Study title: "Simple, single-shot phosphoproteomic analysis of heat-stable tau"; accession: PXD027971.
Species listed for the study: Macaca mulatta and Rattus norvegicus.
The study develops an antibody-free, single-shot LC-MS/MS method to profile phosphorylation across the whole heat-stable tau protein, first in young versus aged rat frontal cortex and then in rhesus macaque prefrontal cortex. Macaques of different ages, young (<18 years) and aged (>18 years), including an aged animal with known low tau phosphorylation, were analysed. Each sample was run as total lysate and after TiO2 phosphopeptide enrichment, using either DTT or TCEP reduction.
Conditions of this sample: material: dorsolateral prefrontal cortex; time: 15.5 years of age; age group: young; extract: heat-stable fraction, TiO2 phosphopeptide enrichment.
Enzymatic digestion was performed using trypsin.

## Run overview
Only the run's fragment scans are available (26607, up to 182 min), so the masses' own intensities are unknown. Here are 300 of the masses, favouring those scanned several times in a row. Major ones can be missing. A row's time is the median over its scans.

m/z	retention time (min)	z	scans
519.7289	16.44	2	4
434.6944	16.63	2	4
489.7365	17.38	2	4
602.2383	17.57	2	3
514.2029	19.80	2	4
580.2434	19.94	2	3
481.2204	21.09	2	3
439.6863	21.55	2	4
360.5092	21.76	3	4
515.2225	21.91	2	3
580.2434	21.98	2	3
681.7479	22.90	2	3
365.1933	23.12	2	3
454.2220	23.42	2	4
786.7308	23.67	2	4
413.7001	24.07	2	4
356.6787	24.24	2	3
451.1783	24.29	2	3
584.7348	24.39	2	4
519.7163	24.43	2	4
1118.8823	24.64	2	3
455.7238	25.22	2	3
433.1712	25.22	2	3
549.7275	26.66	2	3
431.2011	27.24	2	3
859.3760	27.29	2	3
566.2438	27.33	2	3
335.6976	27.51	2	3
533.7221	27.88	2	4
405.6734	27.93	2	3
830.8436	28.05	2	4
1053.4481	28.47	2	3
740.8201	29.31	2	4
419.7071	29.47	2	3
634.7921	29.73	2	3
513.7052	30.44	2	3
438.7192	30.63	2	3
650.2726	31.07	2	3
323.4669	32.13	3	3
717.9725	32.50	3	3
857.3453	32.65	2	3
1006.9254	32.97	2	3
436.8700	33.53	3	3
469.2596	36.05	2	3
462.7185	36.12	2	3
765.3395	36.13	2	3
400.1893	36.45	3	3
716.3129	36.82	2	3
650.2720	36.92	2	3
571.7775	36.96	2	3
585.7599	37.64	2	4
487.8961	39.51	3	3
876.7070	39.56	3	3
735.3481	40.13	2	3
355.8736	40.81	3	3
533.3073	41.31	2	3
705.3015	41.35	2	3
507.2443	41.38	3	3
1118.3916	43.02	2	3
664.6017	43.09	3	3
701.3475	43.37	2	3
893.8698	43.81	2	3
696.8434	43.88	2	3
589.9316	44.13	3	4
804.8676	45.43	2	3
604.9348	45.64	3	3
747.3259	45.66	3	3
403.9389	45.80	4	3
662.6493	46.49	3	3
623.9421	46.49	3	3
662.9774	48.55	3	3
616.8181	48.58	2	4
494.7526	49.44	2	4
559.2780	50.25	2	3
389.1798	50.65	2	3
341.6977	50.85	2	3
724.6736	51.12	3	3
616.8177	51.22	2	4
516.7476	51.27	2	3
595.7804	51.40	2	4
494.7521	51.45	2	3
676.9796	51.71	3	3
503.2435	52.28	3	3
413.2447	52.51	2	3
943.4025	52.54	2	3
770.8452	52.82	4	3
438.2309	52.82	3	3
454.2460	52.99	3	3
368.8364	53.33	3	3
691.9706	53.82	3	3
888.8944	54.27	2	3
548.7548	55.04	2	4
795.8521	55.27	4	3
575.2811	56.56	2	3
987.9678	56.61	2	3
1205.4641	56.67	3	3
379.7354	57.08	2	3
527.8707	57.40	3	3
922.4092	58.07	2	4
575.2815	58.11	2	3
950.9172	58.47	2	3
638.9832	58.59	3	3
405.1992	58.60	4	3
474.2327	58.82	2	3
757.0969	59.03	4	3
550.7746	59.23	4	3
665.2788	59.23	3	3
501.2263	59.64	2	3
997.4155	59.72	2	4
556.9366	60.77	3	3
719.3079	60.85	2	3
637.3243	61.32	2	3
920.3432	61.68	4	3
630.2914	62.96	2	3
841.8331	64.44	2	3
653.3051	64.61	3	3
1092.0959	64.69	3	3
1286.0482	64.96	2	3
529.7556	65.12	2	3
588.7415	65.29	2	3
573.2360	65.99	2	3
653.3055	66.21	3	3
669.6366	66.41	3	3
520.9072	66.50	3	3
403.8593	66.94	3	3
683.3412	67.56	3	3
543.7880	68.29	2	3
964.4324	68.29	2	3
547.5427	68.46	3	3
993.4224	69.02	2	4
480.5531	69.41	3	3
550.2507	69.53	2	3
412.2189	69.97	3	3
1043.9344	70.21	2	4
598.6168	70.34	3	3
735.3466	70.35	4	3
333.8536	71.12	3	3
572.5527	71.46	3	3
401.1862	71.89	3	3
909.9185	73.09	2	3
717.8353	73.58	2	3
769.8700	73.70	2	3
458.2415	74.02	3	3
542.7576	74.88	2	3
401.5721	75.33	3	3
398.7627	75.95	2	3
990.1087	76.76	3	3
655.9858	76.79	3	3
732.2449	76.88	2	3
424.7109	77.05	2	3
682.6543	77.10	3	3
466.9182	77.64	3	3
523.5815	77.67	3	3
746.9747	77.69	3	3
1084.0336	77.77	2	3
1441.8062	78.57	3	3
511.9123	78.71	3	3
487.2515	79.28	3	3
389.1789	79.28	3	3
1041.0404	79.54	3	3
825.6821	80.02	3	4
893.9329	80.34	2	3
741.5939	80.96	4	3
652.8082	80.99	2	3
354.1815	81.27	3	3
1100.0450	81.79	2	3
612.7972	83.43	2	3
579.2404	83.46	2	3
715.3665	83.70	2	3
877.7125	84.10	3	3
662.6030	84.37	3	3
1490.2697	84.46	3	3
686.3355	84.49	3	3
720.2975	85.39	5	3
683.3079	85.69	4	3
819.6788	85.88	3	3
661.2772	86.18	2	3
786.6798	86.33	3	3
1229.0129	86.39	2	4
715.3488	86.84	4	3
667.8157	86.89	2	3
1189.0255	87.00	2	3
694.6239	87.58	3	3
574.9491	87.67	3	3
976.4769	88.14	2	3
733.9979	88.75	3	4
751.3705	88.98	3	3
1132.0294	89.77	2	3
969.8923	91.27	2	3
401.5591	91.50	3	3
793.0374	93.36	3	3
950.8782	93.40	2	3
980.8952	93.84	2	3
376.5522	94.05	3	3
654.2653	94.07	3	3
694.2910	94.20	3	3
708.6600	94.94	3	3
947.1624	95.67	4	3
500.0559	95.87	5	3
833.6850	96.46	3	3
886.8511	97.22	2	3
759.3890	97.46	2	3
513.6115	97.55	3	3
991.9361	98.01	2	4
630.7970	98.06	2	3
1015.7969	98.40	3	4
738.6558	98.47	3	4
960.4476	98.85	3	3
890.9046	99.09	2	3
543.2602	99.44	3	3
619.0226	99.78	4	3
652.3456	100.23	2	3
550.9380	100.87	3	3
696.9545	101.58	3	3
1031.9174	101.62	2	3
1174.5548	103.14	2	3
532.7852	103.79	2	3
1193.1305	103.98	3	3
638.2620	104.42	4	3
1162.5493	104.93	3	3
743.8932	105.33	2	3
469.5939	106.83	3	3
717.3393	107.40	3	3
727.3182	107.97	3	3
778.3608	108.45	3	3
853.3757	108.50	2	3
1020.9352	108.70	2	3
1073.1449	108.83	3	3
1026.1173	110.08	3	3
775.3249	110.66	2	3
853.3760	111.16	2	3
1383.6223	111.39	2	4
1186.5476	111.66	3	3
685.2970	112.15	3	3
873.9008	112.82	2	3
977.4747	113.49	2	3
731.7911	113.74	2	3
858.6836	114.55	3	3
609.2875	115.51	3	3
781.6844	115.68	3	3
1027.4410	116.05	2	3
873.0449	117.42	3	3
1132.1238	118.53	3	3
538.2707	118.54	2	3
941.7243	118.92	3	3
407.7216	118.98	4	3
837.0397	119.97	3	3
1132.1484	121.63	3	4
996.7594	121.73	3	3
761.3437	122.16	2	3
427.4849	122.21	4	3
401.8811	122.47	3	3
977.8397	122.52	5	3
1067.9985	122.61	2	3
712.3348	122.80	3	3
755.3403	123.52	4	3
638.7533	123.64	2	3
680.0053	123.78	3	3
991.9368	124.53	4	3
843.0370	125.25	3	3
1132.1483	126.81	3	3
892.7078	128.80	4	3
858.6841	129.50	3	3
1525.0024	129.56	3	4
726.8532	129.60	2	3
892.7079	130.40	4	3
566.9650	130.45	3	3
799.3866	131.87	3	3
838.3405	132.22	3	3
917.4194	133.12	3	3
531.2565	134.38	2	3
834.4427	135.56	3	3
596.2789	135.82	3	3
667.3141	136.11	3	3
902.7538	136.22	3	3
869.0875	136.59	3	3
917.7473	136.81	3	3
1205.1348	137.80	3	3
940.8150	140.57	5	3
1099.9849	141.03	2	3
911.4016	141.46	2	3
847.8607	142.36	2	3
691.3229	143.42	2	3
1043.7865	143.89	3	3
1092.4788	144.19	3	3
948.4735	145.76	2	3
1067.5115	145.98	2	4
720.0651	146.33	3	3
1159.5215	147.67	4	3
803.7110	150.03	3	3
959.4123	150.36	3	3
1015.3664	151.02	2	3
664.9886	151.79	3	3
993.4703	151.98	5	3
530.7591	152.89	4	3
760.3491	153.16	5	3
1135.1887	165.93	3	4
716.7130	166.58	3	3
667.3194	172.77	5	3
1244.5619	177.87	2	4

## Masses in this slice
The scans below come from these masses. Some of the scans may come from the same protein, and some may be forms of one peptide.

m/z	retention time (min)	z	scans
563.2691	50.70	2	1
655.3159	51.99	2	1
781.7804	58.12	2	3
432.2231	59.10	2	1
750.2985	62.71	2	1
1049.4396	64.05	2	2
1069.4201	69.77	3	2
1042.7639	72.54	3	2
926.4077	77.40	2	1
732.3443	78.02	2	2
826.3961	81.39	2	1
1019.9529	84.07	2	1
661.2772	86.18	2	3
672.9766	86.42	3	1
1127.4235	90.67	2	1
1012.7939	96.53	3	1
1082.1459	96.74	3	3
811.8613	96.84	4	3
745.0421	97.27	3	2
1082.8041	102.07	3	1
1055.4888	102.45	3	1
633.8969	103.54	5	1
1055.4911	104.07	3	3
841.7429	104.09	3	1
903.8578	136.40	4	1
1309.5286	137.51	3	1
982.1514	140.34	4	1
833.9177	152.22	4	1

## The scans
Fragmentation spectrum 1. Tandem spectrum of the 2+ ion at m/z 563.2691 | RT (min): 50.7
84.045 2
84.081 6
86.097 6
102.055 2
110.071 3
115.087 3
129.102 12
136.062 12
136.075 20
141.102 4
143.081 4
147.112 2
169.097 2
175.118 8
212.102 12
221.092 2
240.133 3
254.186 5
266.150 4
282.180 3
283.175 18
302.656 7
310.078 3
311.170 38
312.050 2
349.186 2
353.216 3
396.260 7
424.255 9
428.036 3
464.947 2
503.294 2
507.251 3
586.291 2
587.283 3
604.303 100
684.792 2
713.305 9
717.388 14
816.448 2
Best candidate: AAS[+79.9663]VIPGSTSR (99%)
Peak annotations:
mz,ion
175.118,y1
507.251,y5
604.303,y6
302.656,y6²⁺
717.388,y7
816.448,y8
143.081,b2
310.078,b3
586.291,y6-H2O
587.283,y6-NH3
212.102,b3-H3PO4
311.170,b4-H3PO4
424.255,b5-H3PO4
115.087,a2
86.097,Imm-L/I

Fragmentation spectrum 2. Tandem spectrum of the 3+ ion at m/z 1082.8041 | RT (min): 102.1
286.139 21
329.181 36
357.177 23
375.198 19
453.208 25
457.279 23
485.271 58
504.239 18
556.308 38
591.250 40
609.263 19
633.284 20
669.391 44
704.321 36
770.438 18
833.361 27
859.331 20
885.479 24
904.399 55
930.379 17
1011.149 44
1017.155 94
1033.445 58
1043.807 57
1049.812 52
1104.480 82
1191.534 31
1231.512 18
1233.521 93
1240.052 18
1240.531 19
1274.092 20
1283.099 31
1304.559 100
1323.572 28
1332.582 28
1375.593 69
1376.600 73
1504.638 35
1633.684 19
Best candidate: KAEGVALTNATGAVESTSQAGDRGS[+79.9663]VSS[+79.9663]YDR at M+2 (10%); or KAEGVALTNATGAVESTS[+79.9663]QAGDRGSVSS[+79.9663]YDR at M+2 (5%); or KAEGVALTNATGAVES[+79.9663]TSQAGDRGSVSS[+79.9663]YDR at M+2 (5%); or KAEGVALTNATGAVESTSQAGDRGS[+79.9663]VS[+79.9663]SYDR at M+2 (5%); or other (75%)
The site of the modification is ambiguous.
Peak annotations under the best match:
mz,ion
453.208,y3
329.181,b3
485.271,b5
556.308,b6
669.391,b7
770.438,b8
609.263,y5-H3PO4
457.279,a5

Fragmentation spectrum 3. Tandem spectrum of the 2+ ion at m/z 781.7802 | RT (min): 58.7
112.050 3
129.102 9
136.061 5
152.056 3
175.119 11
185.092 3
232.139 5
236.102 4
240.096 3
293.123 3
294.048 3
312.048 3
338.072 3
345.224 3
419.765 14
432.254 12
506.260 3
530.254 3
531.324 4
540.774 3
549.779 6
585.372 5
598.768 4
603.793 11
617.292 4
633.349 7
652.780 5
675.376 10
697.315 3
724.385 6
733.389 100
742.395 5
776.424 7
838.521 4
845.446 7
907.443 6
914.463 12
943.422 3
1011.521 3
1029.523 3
Best candidate: TS[+79.9663]S[+79.9663]PSS[+79.9663]TGSVSLGR (70%); or T[+79.9663]SS[+79.9663]PSS[+79.9663]TGSVSLGR (25%)
The site of the modification is ambiguous.
Peak annotations under the best match:
mz,ion
175.119,y1
232.139,y2
345.224,y3
432.254,y4
531.324,y5
675.376,y7
776.424,y8
943.422,y9
845.446,y9-H3PO4
1029.523,y11-H3PO4
598.768,y12-H3PO4²⁺
338.072,b3-H3PO4

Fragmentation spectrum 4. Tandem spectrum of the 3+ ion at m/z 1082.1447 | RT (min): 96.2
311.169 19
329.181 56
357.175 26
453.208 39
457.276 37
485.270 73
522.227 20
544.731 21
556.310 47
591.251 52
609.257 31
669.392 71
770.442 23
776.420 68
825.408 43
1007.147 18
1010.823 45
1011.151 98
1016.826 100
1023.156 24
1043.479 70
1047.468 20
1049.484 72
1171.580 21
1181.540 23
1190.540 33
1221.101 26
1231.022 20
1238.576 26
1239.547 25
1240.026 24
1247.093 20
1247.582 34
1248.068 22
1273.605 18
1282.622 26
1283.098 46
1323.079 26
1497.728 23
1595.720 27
Best candidate: KAEGVALTNATGAVESTSQAGDRGS[+79.9663]VSS[+79.9663]YDR (45%); or KAEGVALTNATGAVESTSQAGDRGSVS[+79.9663]S[+79.9663]YDR (10%); or KAEGVALTNATGAVESTSQAGDRGS[+79.9663]VS[+79.9663]SYDR (5%); or KAEGVALTNATGAVESTS[+79.9663]QAGDRGSVSS[+79.9663]YDR (5%); or other (35%)
The site of the modification is ambiguous.
Peak annotations under the best match:
mz,ion
453.208,y3
329.181,b3
485.270,b5
556.310,b6
669.392,b7
770.442,b8
522.227,y4-H3PO4
609.257,y5-H3PO4
544.731,y9-H3PO4²⁺
311.169,b3-H2O
457.276,a5
1049.484,prec-H3PO4³⁺
357.175,int AEGV

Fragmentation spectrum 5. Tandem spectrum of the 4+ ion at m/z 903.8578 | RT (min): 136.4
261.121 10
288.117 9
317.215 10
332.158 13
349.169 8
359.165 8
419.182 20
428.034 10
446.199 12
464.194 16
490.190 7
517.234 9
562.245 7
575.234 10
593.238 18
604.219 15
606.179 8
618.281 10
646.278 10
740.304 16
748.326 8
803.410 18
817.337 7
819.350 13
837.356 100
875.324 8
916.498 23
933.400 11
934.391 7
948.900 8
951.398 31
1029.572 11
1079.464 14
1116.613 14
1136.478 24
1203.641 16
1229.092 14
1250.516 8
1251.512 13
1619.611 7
Best candidate: GQPYATEWSDDESGNPFGGS[+79.9663]EANGGANPFEDDSK (45%); or GQPYATEWSDDES[+79.9663]GNPFGGSEANGGANPFEDDSK (20%); or GQPYATEWS[+79.9663]DDESGNPFGGSEANGGANPFEDDSK (20%)
The site of the modification is ambiguous.
Peak annotations under the best match:
mz,ion
349.169,y3
464.194,y4
593.238,y5
740.304,y6
837.356,y7
419.182,y7²⁺
951.398,y8
1079.464,y10
1136.478,y11
1250.516,y12
446.199,b4
517.234,b5
618.281,b6
933.400,b8
288.117,y5-H2O²⁺
819.350,y7-H2O
817.337,y17-H3PO4²⁺
1619.611,b15-H2O
261.121,int PY
332.158,int PYA
562.245,int PYATE
604.219,int PFEDD
748.326,int PYATEW

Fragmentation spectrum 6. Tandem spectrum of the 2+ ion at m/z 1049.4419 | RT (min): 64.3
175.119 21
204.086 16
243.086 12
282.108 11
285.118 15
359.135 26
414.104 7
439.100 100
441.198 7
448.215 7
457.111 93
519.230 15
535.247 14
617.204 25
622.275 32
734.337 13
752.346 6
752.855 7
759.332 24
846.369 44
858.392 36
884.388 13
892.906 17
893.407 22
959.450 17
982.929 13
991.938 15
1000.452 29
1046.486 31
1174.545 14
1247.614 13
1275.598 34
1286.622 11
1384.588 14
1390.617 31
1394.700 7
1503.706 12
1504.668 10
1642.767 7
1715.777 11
Best candidate: TNS[+79.9663]PDLDTQSLSHSSGTDR (98%)
Peak annotations:
mz,ion
175.119,y1
448.215,y4
535.247,y5
622.275,y6
759.332,y7
846.369,y8
959.450,y9
1046.486,y10
1174.545,y11
1275.598,y12
1390.617,y13
1503.706,y14
752.346,y14²⁺
1715.777,y16
858.392,y16²⁺
892.906,y17-H3PO4²⁺
285.118,b3-H3PO4
1000.452,prec-H3PO4²⁺
441.198,int PDLD
752.855,y14²⁺ 13C
893.407,y17-H3PO4²⁺ 13C

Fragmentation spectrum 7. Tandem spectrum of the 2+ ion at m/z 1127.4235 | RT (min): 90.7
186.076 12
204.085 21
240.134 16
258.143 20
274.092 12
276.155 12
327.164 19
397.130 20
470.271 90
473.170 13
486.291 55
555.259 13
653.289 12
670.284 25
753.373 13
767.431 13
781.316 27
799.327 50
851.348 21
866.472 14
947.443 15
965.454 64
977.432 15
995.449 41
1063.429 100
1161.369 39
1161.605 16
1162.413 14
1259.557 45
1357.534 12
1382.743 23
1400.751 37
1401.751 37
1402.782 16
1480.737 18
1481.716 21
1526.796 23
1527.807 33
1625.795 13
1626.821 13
Best candidate: none found

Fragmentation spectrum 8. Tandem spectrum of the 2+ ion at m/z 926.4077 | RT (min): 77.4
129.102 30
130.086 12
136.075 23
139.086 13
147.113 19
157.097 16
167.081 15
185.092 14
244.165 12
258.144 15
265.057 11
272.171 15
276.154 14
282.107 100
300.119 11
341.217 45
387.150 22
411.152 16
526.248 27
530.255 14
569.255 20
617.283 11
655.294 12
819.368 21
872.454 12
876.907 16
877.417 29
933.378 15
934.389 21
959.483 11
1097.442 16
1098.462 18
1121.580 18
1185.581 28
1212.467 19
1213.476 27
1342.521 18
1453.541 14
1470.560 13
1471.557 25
Best candidate: SPSDLS[+79.9663]PESPM[+15.9949]LSSPPK (80%); or S[+79.9663]PSDLSPESPM[+15.9949]LSSPPK (10%)
The site of the modification is ambiguous.
Peak annotations under the best match:
mz,ion
147.113,y1
244.165,y2
341.217,y3
872.454,y8
959.483,y9
1185.581,y11
185.092,b2
387.150,b4
129.102,y1-H2O
130.086,y1-NH3
1121.580,y11-CH4SO
167.081,b2-H2O
569.255,b6-H3PO4
157.097,a2
877.417,prec-H3PO4²⁺
282.107,int PSD-H2O
300.119,int PSD

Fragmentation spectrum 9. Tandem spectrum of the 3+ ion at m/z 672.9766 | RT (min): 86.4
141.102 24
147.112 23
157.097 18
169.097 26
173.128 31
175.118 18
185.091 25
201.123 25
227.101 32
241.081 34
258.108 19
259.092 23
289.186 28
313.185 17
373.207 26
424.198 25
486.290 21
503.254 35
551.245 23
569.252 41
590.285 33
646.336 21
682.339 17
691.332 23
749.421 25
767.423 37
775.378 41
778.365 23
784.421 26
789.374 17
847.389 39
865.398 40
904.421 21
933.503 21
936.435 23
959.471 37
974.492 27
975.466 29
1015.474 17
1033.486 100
Best candidate: TSSESIIS[+79.9663]VPASSTSGSPSR (30%); or TS[+79.9663]SESIISVPASSTSGSPSR (20%); or TSSES[+79.9663]IISVPASSTSGSPSR (15%); or TSS[+79.9663]ESIISVPASSTSGSPSR (15%); or other (20%)
The site of the modification is ambiguous.
Peak annotations under the best match:
mz,ion
175.118,y1
503.254,y5
590.285,y6
691.332,y7
778.365,y8
865.398,y9
936.435,y10
1033.486,y11
847.389,y9-H2O
424.198,y9-H2O²⁺
1015.474,y11-H2O
258.108,b3-H2O

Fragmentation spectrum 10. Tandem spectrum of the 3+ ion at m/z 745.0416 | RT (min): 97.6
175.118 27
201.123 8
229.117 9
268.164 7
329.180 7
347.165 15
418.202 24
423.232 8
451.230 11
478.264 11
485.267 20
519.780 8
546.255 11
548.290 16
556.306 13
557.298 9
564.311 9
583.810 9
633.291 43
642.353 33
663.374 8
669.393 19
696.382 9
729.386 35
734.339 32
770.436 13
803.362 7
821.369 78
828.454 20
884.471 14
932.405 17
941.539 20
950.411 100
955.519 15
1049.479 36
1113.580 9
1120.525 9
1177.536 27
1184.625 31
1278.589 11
Best candidate: KAEGVALTNATGAVESTSQAGDR (99%)
Peak annotations:
mz,ion
175.118,y1
347.165,y3
418.202,y4
546.255,y5
633.291,y6
734.339,y7
821.369,y8
950.411,y9
1049.479,y10
1120.525,y11
1177.536,y12
1278.589,y13
329.180,b3
485.267,b5
556.306,b6
669.393,b7
770.436,b8
884.471,b9
955.519,b10
478.264,b10²⁺
1113.580,b12
557.298,b12²⁺
1184.625,b13
642.353,b14²⁺
803.362,y8-H2O
932.405,y9-H2O
519.780,b11-H2O²⁺
548.290,b12-H2O²⁺
583.810,b13-H2O²⁺
201.123,int VE-CO
229.117,int VE

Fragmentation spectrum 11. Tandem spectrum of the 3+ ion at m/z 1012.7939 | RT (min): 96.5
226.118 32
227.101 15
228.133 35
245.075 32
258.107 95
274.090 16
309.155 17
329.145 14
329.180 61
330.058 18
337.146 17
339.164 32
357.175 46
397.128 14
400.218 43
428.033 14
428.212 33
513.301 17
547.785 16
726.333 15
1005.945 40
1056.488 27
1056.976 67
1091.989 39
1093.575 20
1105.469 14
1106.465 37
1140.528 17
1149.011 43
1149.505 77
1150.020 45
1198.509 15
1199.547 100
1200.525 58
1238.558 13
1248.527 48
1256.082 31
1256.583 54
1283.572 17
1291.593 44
Best candidate: AEGVALTNATGAVESTSQAGDRGS[+79.9663]VSSYDR (55%); or AEGVALTNATGAVESTSQAGDRGSVS[+79.9663]SYDR (15%); or AEGVALTNATGAVESTSQAGDRGSVSS[+79.9663]YDR (10%); or other (20%)
The site of the modification is ambiguous.
Peak annotations under the best match:
mz,ion
726.333,y6
1106.465,y9
1105.469,y21²⁺
1248.527,y24²⁺
258.107,b3
357.175,b4
428.212,b5
1005.945,y20-H3PO4²⁺
1056.488,y21-H3PO4²⁺
1091.989,y22-H3PO4²⁺
1149.011,y23-H3PO4²⁺
1199.547,y24-H3PO4²⁺
1256.082,y25-H3PO4²⁺
1291.593,y26-H3PO4²⁺
339.164,b4-H2O
1283.572,b27-H2O²⁺
329.180,a4
400.218,a5
228.133,int GVA
1149.505,y23-H3PO4²⁺ 13C
1256.583,y25-H3PO4²⁺ 13C

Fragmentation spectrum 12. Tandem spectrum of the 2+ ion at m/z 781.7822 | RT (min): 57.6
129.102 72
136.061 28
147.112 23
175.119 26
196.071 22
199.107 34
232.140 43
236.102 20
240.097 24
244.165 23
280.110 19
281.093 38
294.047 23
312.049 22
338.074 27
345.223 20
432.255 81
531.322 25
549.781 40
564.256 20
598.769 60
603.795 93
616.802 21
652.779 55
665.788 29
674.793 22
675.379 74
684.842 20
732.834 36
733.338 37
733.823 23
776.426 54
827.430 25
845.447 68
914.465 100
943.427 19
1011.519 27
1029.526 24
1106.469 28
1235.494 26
Best candidate: TS[+79.9663]S[+79.9663]PSS[+79.9663]TGSVSLGR (70%); or T[+79.9663]SS[+79.9663]PSS[+79.9663]TGSVSLGR (25%)
The site of the modification is ambiguous.
Peak annotations under the best match:
mz,ion
175.119,y1
232.140,y2
345.223,y3
432.255,y4
531.322,y5
675.379,y7
776.426,y8
943.427,y9
564.256,y11²⁺
845.447,y9-H3PO4
1029.526,y11-H3PO4
598.769,y12-H3PO4²⁺
338.074,b3-H3PO4

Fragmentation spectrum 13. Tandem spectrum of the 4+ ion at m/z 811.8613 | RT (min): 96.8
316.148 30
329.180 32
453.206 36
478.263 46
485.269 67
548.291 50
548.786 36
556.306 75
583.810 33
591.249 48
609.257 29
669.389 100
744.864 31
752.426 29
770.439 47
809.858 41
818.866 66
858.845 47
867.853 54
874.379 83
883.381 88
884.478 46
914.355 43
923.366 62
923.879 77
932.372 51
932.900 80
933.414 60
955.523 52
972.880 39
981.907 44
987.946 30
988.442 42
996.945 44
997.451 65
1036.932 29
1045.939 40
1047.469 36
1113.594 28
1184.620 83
Best candidate: KAEGVALTNATGAVESTS[+79.9663]QAGDRGSVS[+79.9663]SYDR (15%); or KAEGVALTNATGAVESTSQAGDRGS[+79.9663]VS[+79.9663]SYDR (10%); or KAEGVALTNATGAVES[+79.9663]TSQAGDRGSVS[+79.9663]SYDR (10%); or KAEGVALTNATGAVESTS[+79.9663]QAGDRGSVSS[+79.9663]YDR (10%); or other (55%)
The site of the modification is ambiguous.
Peak annotations under the best match:
mz,ion
453.206,y3
329.180,b3
485.269,b5
556.306,b6
669.389,b7
770.439,b8
884.478,b9
955.523,b10
478.263,b10²⁺
1184.620,b13
609.257,y5-H3PO4
867.853,y16-H3PO4²⁺
932.372,y17-H3PO4²⁺
981.907,y18-H3PO4²⁺
1045.939,y20-H3PO4²⁺
752.426,b8-H2O
548.291,b12-H2O²⁺
548.786,b12-NH3²⁺
583.810,b13-H2O²⁺
316.148,int VES

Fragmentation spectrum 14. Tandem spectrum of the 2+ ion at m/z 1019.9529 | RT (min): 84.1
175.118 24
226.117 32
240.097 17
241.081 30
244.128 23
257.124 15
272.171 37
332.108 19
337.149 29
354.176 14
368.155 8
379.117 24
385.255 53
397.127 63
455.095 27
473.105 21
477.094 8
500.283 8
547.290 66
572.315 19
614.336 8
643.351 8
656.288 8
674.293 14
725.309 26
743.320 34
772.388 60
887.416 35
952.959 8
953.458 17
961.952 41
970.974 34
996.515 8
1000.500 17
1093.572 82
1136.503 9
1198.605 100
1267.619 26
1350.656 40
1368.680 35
Best candidate: [+42.0106]-ATDDKTS[+79.9663]PTLDSANDLPR (99%)
Peak annotations:
mz,ion
175.118,y1
272.171,y2
385.255,y3
500.283,y4
772.388,y7
887.416,y8
1000.500,y9
1198.605,y11
674.293,b6
1267.619,y12-H3PO4
1368.680,y13-H3PO4
725.309,y13-NH3²⁺
656.288,b6-H2O
743.320,b7-H3PO4
970.974,prec-H3PO4²⁺
244.128,int DK
332.108,int TDD

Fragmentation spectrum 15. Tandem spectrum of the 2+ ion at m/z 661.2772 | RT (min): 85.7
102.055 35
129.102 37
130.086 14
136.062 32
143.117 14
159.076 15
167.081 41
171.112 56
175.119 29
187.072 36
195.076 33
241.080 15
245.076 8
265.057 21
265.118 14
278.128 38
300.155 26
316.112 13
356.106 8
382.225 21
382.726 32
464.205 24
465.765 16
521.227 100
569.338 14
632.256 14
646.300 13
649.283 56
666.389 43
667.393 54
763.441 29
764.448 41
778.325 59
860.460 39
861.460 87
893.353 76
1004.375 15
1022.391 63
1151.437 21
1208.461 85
Best candidate: LGEEDEQGWCR (99%)
Peak annotations:
mz,ion
175.119,y1
278.128,y2
464.205,y3
521.227,y4
649.283,y5
778.325,y6
893.353,y7
1022.391,y8
1151.437,y9
1208.461,y10
171.112,b2
300.155,b3
632.256,y5-NH3
1004.375,y8-H2O
143.117,a2
159.076,int GE-CO
187.072,int GE
245.076,int ED
316.112,int GEE
102.055,Imm-E

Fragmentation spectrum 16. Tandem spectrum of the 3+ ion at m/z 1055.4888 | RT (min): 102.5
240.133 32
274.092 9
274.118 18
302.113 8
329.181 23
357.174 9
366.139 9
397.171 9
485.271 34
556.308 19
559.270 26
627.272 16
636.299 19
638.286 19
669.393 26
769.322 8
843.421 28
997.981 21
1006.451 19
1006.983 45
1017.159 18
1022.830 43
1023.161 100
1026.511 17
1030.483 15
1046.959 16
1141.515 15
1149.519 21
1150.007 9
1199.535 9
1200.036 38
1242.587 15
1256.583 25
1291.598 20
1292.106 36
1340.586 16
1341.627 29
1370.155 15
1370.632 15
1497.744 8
Best candidate: KAEGVALTNATGAVES[+79.9663]TSQAGDRGSVSSYDR (15%); or KAEGVALTNATGAVESTS[+79.9663]QAGDRGSVSSYDR (15%); or KAEGVALT[+79.9663]NATGAVESTSQAGDRGSVSSYDR (10%); or KAEGVALTNATGAVESTSQAGDRGS[+79.9663]VSSYDR (5%); or other (55%)
The site of the modification is ambiguous.
Peak annotations under the best match:
mz,ion
627.272,y5
1141.515,y10
1340.586,y26²⁺
329.181,b3
485.271,b5
556.308,b6
669.393,b7
1199.535,y24-H3PO4²⁺
1291.598,y26-H3PO4²⁺
1022.830,prec-H3PO4³⁺
357.174,int AEGV
1023.161,prec-H3PO4³⁺ 13C
1292.106,y26-H3PO4²⁺ 13C

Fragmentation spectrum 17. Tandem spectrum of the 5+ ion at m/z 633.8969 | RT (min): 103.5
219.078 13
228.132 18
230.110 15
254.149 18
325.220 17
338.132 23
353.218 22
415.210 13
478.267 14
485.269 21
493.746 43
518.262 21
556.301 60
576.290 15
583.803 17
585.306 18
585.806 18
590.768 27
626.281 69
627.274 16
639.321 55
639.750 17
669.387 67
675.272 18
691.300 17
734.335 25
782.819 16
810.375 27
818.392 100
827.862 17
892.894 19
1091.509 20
Best candidate: KAEGVALTNATGAVESTSQAGDRGS[+79.9663]VSSYDR at M+1 (65%); or KAEGVALTNATGAVESTSQAGDRGSVS[+79.9663]SYDR at M+1 (10%); or KAEGVALTNATGAVESTSQAGDRGSVSS[+79.9663]YDR at M+1 (10%); or other (15%)
The site of the modification is ambiguous.
Peak annotations under the best match:
mz,ion
627.274,y5
639.750,y11²⁺
675.272,y12²⁺
782.819,y14²⁺
485.269,b5
556.301,b6
669.387,b7
478.267,b10²⁺
590.768,y11-H3PO4²⁺
626.281,y12-H3PO4²⁺
827.862,y16-H3PO4²⁺
583.803,b13-H2O²⁺
228.132,int GVA
230.110,int ATG
338.132,int SSY

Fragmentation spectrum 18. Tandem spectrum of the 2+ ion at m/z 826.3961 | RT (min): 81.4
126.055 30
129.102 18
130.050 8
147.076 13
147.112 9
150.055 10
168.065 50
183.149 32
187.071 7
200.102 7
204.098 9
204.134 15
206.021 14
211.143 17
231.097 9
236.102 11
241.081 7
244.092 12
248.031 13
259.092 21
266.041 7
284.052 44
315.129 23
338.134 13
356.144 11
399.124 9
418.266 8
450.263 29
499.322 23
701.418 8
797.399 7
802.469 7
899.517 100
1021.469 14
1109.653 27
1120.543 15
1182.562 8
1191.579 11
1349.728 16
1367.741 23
Best candidate: unknown

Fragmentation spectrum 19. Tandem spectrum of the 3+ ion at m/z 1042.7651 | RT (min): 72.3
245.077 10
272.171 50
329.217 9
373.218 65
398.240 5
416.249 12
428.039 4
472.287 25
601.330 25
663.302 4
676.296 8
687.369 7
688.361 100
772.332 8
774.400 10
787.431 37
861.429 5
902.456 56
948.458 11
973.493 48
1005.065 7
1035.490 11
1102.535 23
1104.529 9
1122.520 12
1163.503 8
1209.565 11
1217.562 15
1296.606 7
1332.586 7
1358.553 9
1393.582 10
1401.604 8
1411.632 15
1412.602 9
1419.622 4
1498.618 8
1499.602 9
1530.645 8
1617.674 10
Best candidate: KVTSPSSSSSSSSSDSES[+79.9663]DDEADVSEVTPR (55%); or KVTSPSSSSSSSSSDS[+79.9663]ESDDEADVSEVTPR (35%); or KVTSPSSSSSSSSS[+79.9663]DSESDDEADVSEVTPR (5%)
The site of the modification is ambiguous.
Peak annotations under the best match:
mz,ion
272.171,y2
373.218,y3
472.287,y4
601.330,y5
688.361,y6
787.431,y7
902.456,y8
973.493,y9
1102.535,y10
1217.562,y11
1332.586,y12
1499.602,y13
329.217,b3
416.249,b4
687.369,b7
774.400,b8
861.429,b9
948.458,b10
1035.490,b11
1122.520,b12
1209.565,b13
1296.606,b14
1411.632,b15
1401.604,y13-H3PO4
1530.645,y14-H3PO4
1617.674,y15-H3PO4
398.240,b4-H2O
1104.529,b12-H2O
245.077,int DE

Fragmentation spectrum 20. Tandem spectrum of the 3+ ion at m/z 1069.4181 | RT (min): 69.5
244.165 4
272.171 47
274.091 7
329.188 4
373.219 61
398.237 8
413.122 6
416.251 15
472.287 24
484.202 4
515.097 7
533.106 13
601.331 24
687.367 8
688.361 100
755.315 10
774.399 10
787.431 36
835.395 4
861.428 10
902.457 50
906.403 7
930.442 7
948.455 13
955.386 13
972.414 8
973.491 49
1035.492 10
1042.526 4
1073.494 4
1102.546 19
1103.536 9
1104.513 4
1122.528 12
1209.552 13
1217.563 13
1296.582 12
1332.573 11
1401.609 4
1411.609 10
Best candidate: KVTSPSSSSSSSSSDS[+79.9663]ES[+79.9663]DDEADVSEVTPR (90%)
Peak annotations:
mz,ion
272.171,y2
373.219,y3
472.287,y4
601.331,y5
688.361,y6
787.431,y7
902.457,y8
973.491,y9
1102.546,y10
1217.563,y11
1332.573,y12
416.251,b4
687.367,b7
774.399,b8
861.428,b9
948.455,b10
1035.492,b11
1122.528,b12
1209.552,b13
1296.582,b14
1411.609,b15
1401.609,y13-H3PO4
398.237,b4-H2O
930.442,b10-H2O
1104.513,b12-H2O

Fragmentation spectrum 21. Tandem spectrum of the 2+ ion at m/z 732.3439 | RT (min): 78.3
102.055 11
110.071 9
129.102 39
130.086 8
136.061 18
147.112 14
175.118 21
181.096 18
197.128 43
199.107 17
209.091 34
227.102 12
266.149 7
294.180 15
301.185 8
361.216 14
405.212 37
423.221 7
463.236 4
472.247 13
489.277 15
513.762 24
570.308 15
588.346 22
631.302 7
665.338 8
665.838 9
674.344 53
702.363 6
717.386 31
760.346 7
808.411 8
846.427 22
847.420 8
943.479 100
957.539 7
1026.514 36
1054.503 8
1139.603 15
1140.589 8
Best candidate: EPLT[+79.9663]PEEVQSVR (99%)
Peak annotations:
mz,ion
175.118,y1
361.216,y3
489.277,y4
588.346,y5
717.386,y6
846.427,y7
943.479,y8
472.247,y8²⁺
227.102,b2
463.236,y8-H2O²⁺
1026.514,y9-H3PO4
513.762,y9-H3PO4²⁺
1139.603,y10-H3PO4
570.308,y10-H3PO4²⁺
209.091,b2-H2O
423.221,b4-H3PO4
102.055,a1
199.107,a2

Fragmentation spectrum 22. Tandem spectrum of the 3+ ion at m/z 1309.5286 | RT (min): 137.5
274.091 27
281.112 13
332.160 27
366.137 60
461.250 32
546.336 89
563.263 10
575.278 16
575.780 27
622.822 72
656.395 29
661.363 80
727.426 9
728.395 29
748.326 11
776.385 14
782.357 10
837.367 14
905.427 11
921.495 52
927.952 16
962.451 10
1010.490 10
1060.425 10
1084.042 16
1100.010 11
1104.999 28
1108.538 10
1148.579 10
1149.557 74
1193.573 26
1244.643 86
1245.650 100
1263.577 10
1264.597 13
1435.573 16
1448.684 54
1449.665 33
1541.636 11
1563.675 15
Best candidate: GQPY[+79.9663]ATEWSDDESGNPFGGSEAN[+0.9840]GGANPFEDDSKGVR at M+1 (60%); or GQPY[+79.9663]ATEWSDDESGNPFGGSEANGGAN[+0.9840]PFEDDSKGVR at M+1 (30%)
Peak annotations under the best match:
mz,ion
546.336,y5
661.363,y6
776.385,y7
905.427,y8
1149.557,y10
575.278,y10²⁺
1263.577,y11
1448.684,y14
1563.675,y15
782.357,y15²⁺
1104.999,y22²⁺
1541.636,y30-NH3²⁺
575.780,y10²⁺ 13C

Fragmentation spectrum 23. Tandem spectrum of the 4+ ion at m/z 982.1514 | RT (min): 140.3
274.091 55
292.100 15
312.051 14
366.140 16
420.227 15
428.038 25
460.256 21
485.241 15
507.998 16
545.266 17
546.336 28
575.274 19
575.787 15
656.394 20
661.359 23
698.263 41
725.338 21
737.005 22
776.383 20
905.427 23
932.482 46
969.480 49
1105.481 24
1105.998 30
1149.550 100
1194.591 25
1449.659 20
Best candidate: GQPY[+79.9663]ATEWSDDESGNPFGGSEANGGAN[+0.9840]PFEDDSKGVR (20%); or GQPYATEWSDDESGNPFGGS[+79.9663]EANGGANPFEDDSKGVR at M+1 (10%); or GQPYATEWS[+79.9663]DDESGNPFGGSEANGGANPFEDDSKGVR at M+1 (10%); or GQPYATEWSDDES[+79.9663]GNPFGGSEANGGANPFEDDSKGVR at M+1 (5%); or other (55%)
Peak annotations under the best match:
mz,ion
546.336,y5
661.359,y6
776.383,y7
905.427,y8
1149.550,y10
575.274,y10²⁺
1449.659,y14
725.338,y14²⁺
737.005,y22³⁺
698.263,b6

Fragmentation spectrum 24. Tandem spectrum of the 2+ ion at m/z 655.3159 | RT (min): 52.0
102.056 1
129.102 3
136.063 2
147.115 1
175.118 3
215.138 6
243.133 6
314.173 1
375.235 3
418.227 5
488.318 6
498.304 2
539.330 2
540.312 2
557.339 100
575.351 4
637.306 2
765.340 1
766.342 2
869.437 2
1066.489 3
Best candidate: unidentified

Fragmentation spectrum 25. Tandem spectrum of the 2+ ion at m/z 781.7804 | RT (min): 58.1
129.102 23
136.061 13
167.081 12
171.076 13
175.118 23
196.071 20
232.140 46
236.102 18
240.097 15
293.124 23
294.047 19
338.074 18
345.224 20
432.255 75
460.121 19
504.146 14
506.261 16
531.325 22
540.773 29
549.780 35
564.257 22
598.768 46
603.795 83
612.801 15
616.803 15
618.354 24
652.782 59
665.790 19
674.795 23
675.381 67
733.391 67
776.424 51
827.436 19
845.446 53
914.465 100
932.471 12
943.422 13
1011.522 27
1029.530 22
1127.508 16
Best candidate: TS[+79.9663]S[+79.9663]PSS[+79.9663]TGSVSLGR (75%); or T[+79.9663]SS[+79.9663]PSS[+79.9663]TGSVSLGR (20%)
The site of the modification is ambiguous.
Peak annotations under the best match:
mz,ion
175.118,y1
232.140,y2
345.224,y3
432.255,y4
531.325,y5
618.354,y6
675.381,y7
776.424,y8
943.422,y9
1127.508,y11
564.257,y11²⁺
845.446,y9-H3PO4
932.471,y10-H3PO4
1029.530,y11-H3PO4
598.768,y12-H3PO4²⁺
171.076,b2-H3PO4
338.074,b3-H3PO4

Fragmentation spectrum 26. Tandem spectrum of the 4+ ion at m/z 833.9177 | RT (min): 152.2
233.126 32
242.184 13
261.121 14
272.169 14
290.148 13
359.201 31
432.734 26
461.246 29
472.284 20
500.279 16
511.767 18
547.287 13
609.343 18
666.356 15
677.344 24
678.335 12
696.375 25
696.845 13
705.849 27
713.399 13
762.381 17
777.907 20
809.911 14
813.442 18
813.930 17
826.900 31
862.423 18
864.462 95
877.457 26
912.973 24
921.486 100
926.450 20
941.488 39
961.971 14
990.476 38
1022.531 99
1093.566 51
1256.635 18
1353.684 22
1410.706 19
Best candidate: KLS[+79.9663]LQERPAGSYLEAQAGPYATGPASHISPR (60%); or KLSLQERPAGS[+79.9663]YLEAQAGPYATGPASHISPR (35%)
The site of the modification is ambiguous.
Peak annotations under the best match:
mz,ion
272.169,y2
359.201,y3
472.284,y4
609.343,y5
696.375,y6
864.462,y8
432.734,y8²⁺
921.486,y9
461.246,y9²⁺
1022.531,y10
511.767,y10²⁺
1093.566,y11
547.287,y11²⁺
1256.635,y12
1353.684,y13
677.344,y13²⁺
1410.706,y14
242.184,b2
762.381,b13²⁺
826.900,b14²⁺
862.423,b15²⁺
926.450,b16²⁺
961.971,b17²⁺
990.476,b18²⁺
713.399,b13-H3PO4²⁺
777.907,b14-H3PO4²⁺
877.457,b16-H3PO4²⁺
912.973,b17-H3PO4²⁺
941.488,b18-H3PO4²⁺
233.126,int PY-CO
261.121,int PY

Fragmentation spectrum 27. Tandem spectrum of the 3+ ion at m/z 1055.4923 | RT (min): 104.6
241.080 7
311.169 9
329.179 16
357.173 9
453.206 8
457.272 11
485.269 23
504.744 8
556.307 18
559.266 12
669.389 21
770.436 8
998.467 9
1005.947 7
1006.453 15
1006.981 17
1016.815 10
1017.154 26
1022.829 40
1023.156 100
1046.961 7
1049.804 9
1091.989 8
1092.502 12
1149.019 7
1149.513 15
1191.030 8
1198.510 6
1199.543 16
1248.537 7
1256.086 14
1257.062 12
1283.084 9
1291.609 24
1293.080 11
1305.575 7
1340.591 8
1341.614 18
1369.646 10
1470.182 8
Best candidate: KAEGVALTNATGAVESTSQAGDRGSVSS[+79.9663]YDR (40%); or KAEGVALTNATGAVESTSQAGDRGSVS[+79.9663]SYDR (25%); or KAEGVALTNATGAVESTSQAGDRGS[+79.9663]VSSYDR (20%); or other (15%)
The site of the modification is ambiguous.
Peak annotations under the best match:
mz,ion
453.206,y3
1248.537,y24²⁺
1340.591,y26²⁺
329.179,b3
485.269,b5
556.307,b6
669.389,b7
770.436,b8
504.744,y9-H3PO4²⁺
1005.947,y20-H3PO4²⁺
1091.989,y22-H3PO4²⁺
1149.019,y23-H3PO4²⁺
1199.543,y24-H3PO4²⁺
1256.086,y25-H3PO4²⁺
1291.609,y26-H3PO4²⁺
1369.646,y28-H3PO4²⁺
311.169,b3-H2O
457.272,a5
1022.829,prec-H3PO4³⁺
1049.804,prec-NH3³⁺
357.173,int AEGV
1006.453,y20-H3PO4²⁺ 13C
1023.156,prec-H3PO4³⁺ 13C
1149.513,y23-H3PO4²⁺ 13C

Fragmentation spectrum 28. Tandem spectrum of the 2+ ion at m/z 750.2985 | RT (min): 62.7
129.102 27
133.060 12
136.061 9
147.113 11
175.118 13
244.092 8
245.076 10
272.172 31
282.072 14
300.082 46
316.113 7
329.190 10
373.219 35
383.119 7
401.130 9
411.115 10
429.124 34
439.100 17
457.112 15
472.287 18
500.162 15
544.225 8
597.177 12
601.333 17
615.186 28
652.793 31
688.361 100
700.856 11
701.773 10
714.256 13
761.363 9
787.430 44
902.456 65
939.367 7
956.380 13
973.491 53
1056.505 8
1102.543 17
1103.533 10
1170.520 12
Against scan 20, the neutral mass is about 1706.65 Da lighter. Shared peaks include scan 20's y3, y4, y5, y6, y7, y8, y9 and y10.
Best candidate: S[+79.9663]DDEADVSEVTPR (99%)
Peak annotations:
mz,ion
175.118,y1
272.172,y2
373.219,y3
472.287,y4
601.333,y5
688.361,y6
787.430,y7
902.456,y8
973.491,y9
1102.543,y10
300.082,b3-H3PO4
429.124,b4-H3PO4
500.162,b5-H3PO4
615.186,b6-H3PO4
714.256,b7-H3PO4
245.076,int DE
316.113,int DEA

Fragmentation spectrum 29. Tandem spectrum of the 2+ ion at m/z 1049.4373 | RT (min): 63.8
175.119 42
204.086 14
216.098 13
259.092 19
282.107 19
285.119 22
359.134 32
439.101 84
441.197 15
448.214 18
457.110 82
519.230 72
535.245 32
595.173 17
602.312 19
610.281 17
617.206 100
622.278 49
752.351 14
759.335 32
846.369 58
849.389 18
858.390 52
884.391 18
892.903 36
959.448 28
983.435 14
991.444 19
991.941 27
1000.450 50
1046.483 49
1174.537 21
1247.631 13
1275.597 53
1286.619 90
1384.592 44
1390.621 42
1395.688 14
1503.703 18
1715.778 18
The same precursor as scan 6. Shared peaks include scan 6's y10, y11, y12, y13, y14, y14²⁺, y16 and y16²⁺.
Best candidate: TNS[+79.9663]PDLDTQSLSHSSGTDR (99%)
Peak annotations:
mz,ion
175.119,y1
448.214,y4
535.245,y5
622.278,y6
759.335,y7
846.369,y8
959.448,y9
1046.483,y10
1174.537,y11
1275.597,y12
1390.621,y13
1503.703,y14
752.351,y14²⁺
1715.778,y16
858.390,y16²⁺
216.098,b2
595.173,b5
849.389,y16-H2O²⁺
892.903,y17-H3PO4²⁺
285.119,b3-H3PO4
610.281,b6-H3PO4
1000.450,prec-H3PO4²⁺
441.197,int PDLD

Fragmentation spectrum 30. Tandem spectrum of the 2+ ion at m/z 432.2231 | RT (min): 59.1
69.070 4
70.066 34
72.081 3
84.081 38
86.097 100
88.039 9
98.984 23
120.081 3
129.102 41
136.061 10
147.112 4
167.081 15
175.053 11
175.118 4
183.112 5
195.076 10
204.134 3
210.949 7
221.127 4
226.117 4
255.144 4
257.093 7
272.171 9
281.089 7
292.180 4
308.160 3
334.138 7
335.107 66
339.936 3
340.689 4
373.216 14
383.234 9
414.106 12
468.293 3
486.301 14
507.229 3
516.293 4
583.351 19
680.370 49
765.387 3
Best candidate: S[+79.9663]LPLPTR (55%); or S[+79.9663]LPLTPR (5%); or other (40%)
Two adjacent residues could be the other way round.
Peak annotations under the best match:
mz,ion
175.118,y1
373.216,y3
486.301,y4
583.351,y5
292.180,y5²⁺
281.089,b2
468.293,y4-H2O
183.112,b2-H3PO4
383.234,prec-H3PO4²⁺
70.066,Imm-P
86.097,Imm-L/I

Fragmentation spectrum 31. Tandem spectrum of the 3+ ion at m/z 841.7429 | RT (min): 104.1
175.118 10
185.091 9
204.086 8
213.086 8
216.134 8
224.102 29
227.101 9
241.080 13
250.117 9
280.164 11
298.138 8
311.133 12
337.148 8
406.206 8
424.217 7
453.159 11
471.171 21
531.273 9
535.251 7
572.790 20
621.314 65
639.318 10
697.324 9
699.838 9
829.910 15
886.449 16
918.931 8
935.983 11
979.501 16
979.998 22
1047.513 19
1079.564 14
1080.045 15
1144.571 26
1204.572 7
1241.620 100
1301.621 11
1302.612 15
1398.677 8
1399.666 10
Best candidate: ST[+79.9663]PSLSVLSDSKPPPSTYQQAPR (45%); or S[+79.9663]TPSLSVLSDSKPPPSTYQQAPR (35%); or STPS[+79.9663]LSVLSDSKPPPSTYQQAPR (5%)
The site of the modification is ambiguous.
Peak annotations under the best match:
mz,ion
175.118,y1
1047.513,y9
1144.571,y10
572.790,y10²⁺
1241.620,y11
621.314,y11²⁺
829.910,y15²⁺
886.449,y16²⁺
935.983,y17²⁺
979.501,y18²⁺
1079.564,y20²⁺
185.091,int PS
216.134,int SK
979.998,y18²⁺ 13C

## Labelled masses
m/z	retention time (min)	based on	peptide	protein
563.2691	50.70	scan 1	AAS[+79.9663]VIPGSTSR	calcium/calmodulin-dependent protein kinase (G7NHW3)
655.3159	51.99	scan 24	unknown	-
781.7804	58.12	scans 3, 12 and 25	TS[+79.9663]S[+79.9663]PSS[+79.9663]TGSVSLGR (site uncertain)	ABLIM2
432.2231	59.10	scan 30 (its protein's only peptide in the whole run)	S[+79.9663]LPLPTR (uncertain)	FASN, if the peptide is right (rests on one peptide)
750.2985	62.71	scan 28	S[+79.9663]DDEADVSEVTPR	NDUFV3
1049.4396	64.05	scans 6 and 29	TNS[+79.9663]PDLDTQSLSHSSGTDR	ABLIM2
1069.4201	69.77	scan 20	KVTSPSSSSSSSSSDS[+79.9663]ES[+79.9663]DDEADVSEVTPR	NDUFV3
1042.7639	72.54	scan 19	KVTSPSSSSSSSSSDSES[+79.9663]DDEADVSEVTPR (site uncertain)	NDUFV3
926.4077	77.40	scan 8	SPSDLS[+79.9663]PESPM[+15.9949]LSSPPK (site uncertain)	STMN3
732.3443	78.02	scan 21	EPLT[+79.9663]PEEVQSVR	CIAPIN1
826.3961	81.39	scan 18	unknown	-
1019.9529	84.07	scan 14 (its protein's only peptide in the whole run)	[+42.0106]-ATDDKTS[+79.9663]PTLDSANDLPR	PIKFYVE (rests on one peptide)
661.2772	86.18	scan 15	LGEEDEQGWCR	PACSIN1
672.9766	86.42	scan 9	TSSESIIS[+79.9663]VPASSTSGSPSR (site uncertain)	ABLIM2
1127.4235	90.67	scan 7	unknown	-
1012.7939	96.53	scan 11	AEGVALTNATGAVESTSQAGDRGS[+79.9663]VSSYDR (uncertain)	PACSIN1, if the peptide is right
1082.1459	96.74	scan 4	KAEGVALTNATGAVESTSQAGDRGS[+79.9663]VSS[+79.9663]YDR (only a guess)	PACSIN1, if the peptide is right
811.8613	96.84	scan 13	KAEGVALTNATGAVESTS[+79.9663]QAGDRGSVS[+79.9663]SYDR (only a guess)	PACSIN1, if the peptide is right
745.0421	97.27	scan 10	KAEGVALTNATGAVESTSQAGDR	PACSIN1
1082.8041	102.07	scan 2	KAEGVALTNATGAVESTSQAGDRGS[+79.9663]VSS[+79.9663]YDR at M+2 (only a guess)	PACSIN1, if the peptide is right
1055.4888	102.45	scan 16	KAEGVALTNATGAVES[+79.9663]TSQAGDRGSVSSYDR (only a guess)	PACSIN1, if the peptide is right
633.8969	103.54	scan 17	KAEGVALTNATGAVESTSQAGDRGS[+79.9663]VSSYDR at M+1 (site uncertain)	PACSIN1
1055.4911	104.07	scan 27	KAEGVALTNATGAVESTSQAGDRGSVSS[+79.9663]YDR (site uncertain)	PACSIN1
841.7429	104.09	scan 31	ST[+79.9663]PSLSVLSDSKPPPSTYQQAPR (site uncertain)	ABLIM2
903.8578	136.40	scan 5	GQPYATEWSDDESGNPFGGS[+79.9663]EANGGANPFEDDSK (site uncertain)	PACSIN1
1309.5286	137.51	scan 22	GQPY[+79.9663]ATEWSDDESGNPFGGSEAN[+0.9840]GGANPFEDDSKGVR at M+1 (uncertain)	PACSIN1
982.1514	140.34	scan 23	GQPY[+79.9663]ATEWSDDESGNPFGGSEANGGAN[+0.9840]PFEDDSKGVR (only a guess)	PACSIN1, if the peptide is right
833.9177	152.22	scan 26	KLS[+79.9663]LQERPAGSYLEAQAGPYATGPASHISPR (site uncertain)	calcium/calmodulin-dependent protein kinase (G7NHW3)

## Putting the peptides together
- Scans 1 and 26: 2 peptides of calcium/calmodulin-dependent protein kinase (EGK_08031, G7NHW3). These scans cover residues 50-60 and 72-102 of its 543 residues.
- Scans 3, 6, 9, 12, 25, 29 and 31: 4 peptides of Actin-binding LIM protein 2 (ABLIM2, H9G0T0). These scans cover residues 278-297, 373-386, 440-462 and 519-537 of its 617 residues.
- Scans 5, 10, 15, 17, 22 and 27: 5 peptides of Protein kinase C and casein kinase substrate in neurons protein 1 (PACSIN1, G7MRS0). These scans cover residues 322-389 and 415-425 of its 444 residues. Scans 2, 4, 11, 13, 16 and 23 may belong here too.
- Scans 19, 20 and 28: 2 peptides of NADH dehydrogenase [ubiquinone] flavoprotein 3, mitochondrial isoform a (NDUFV3, H9FUU3). These scans cover residues 147-176 of its 473 residues.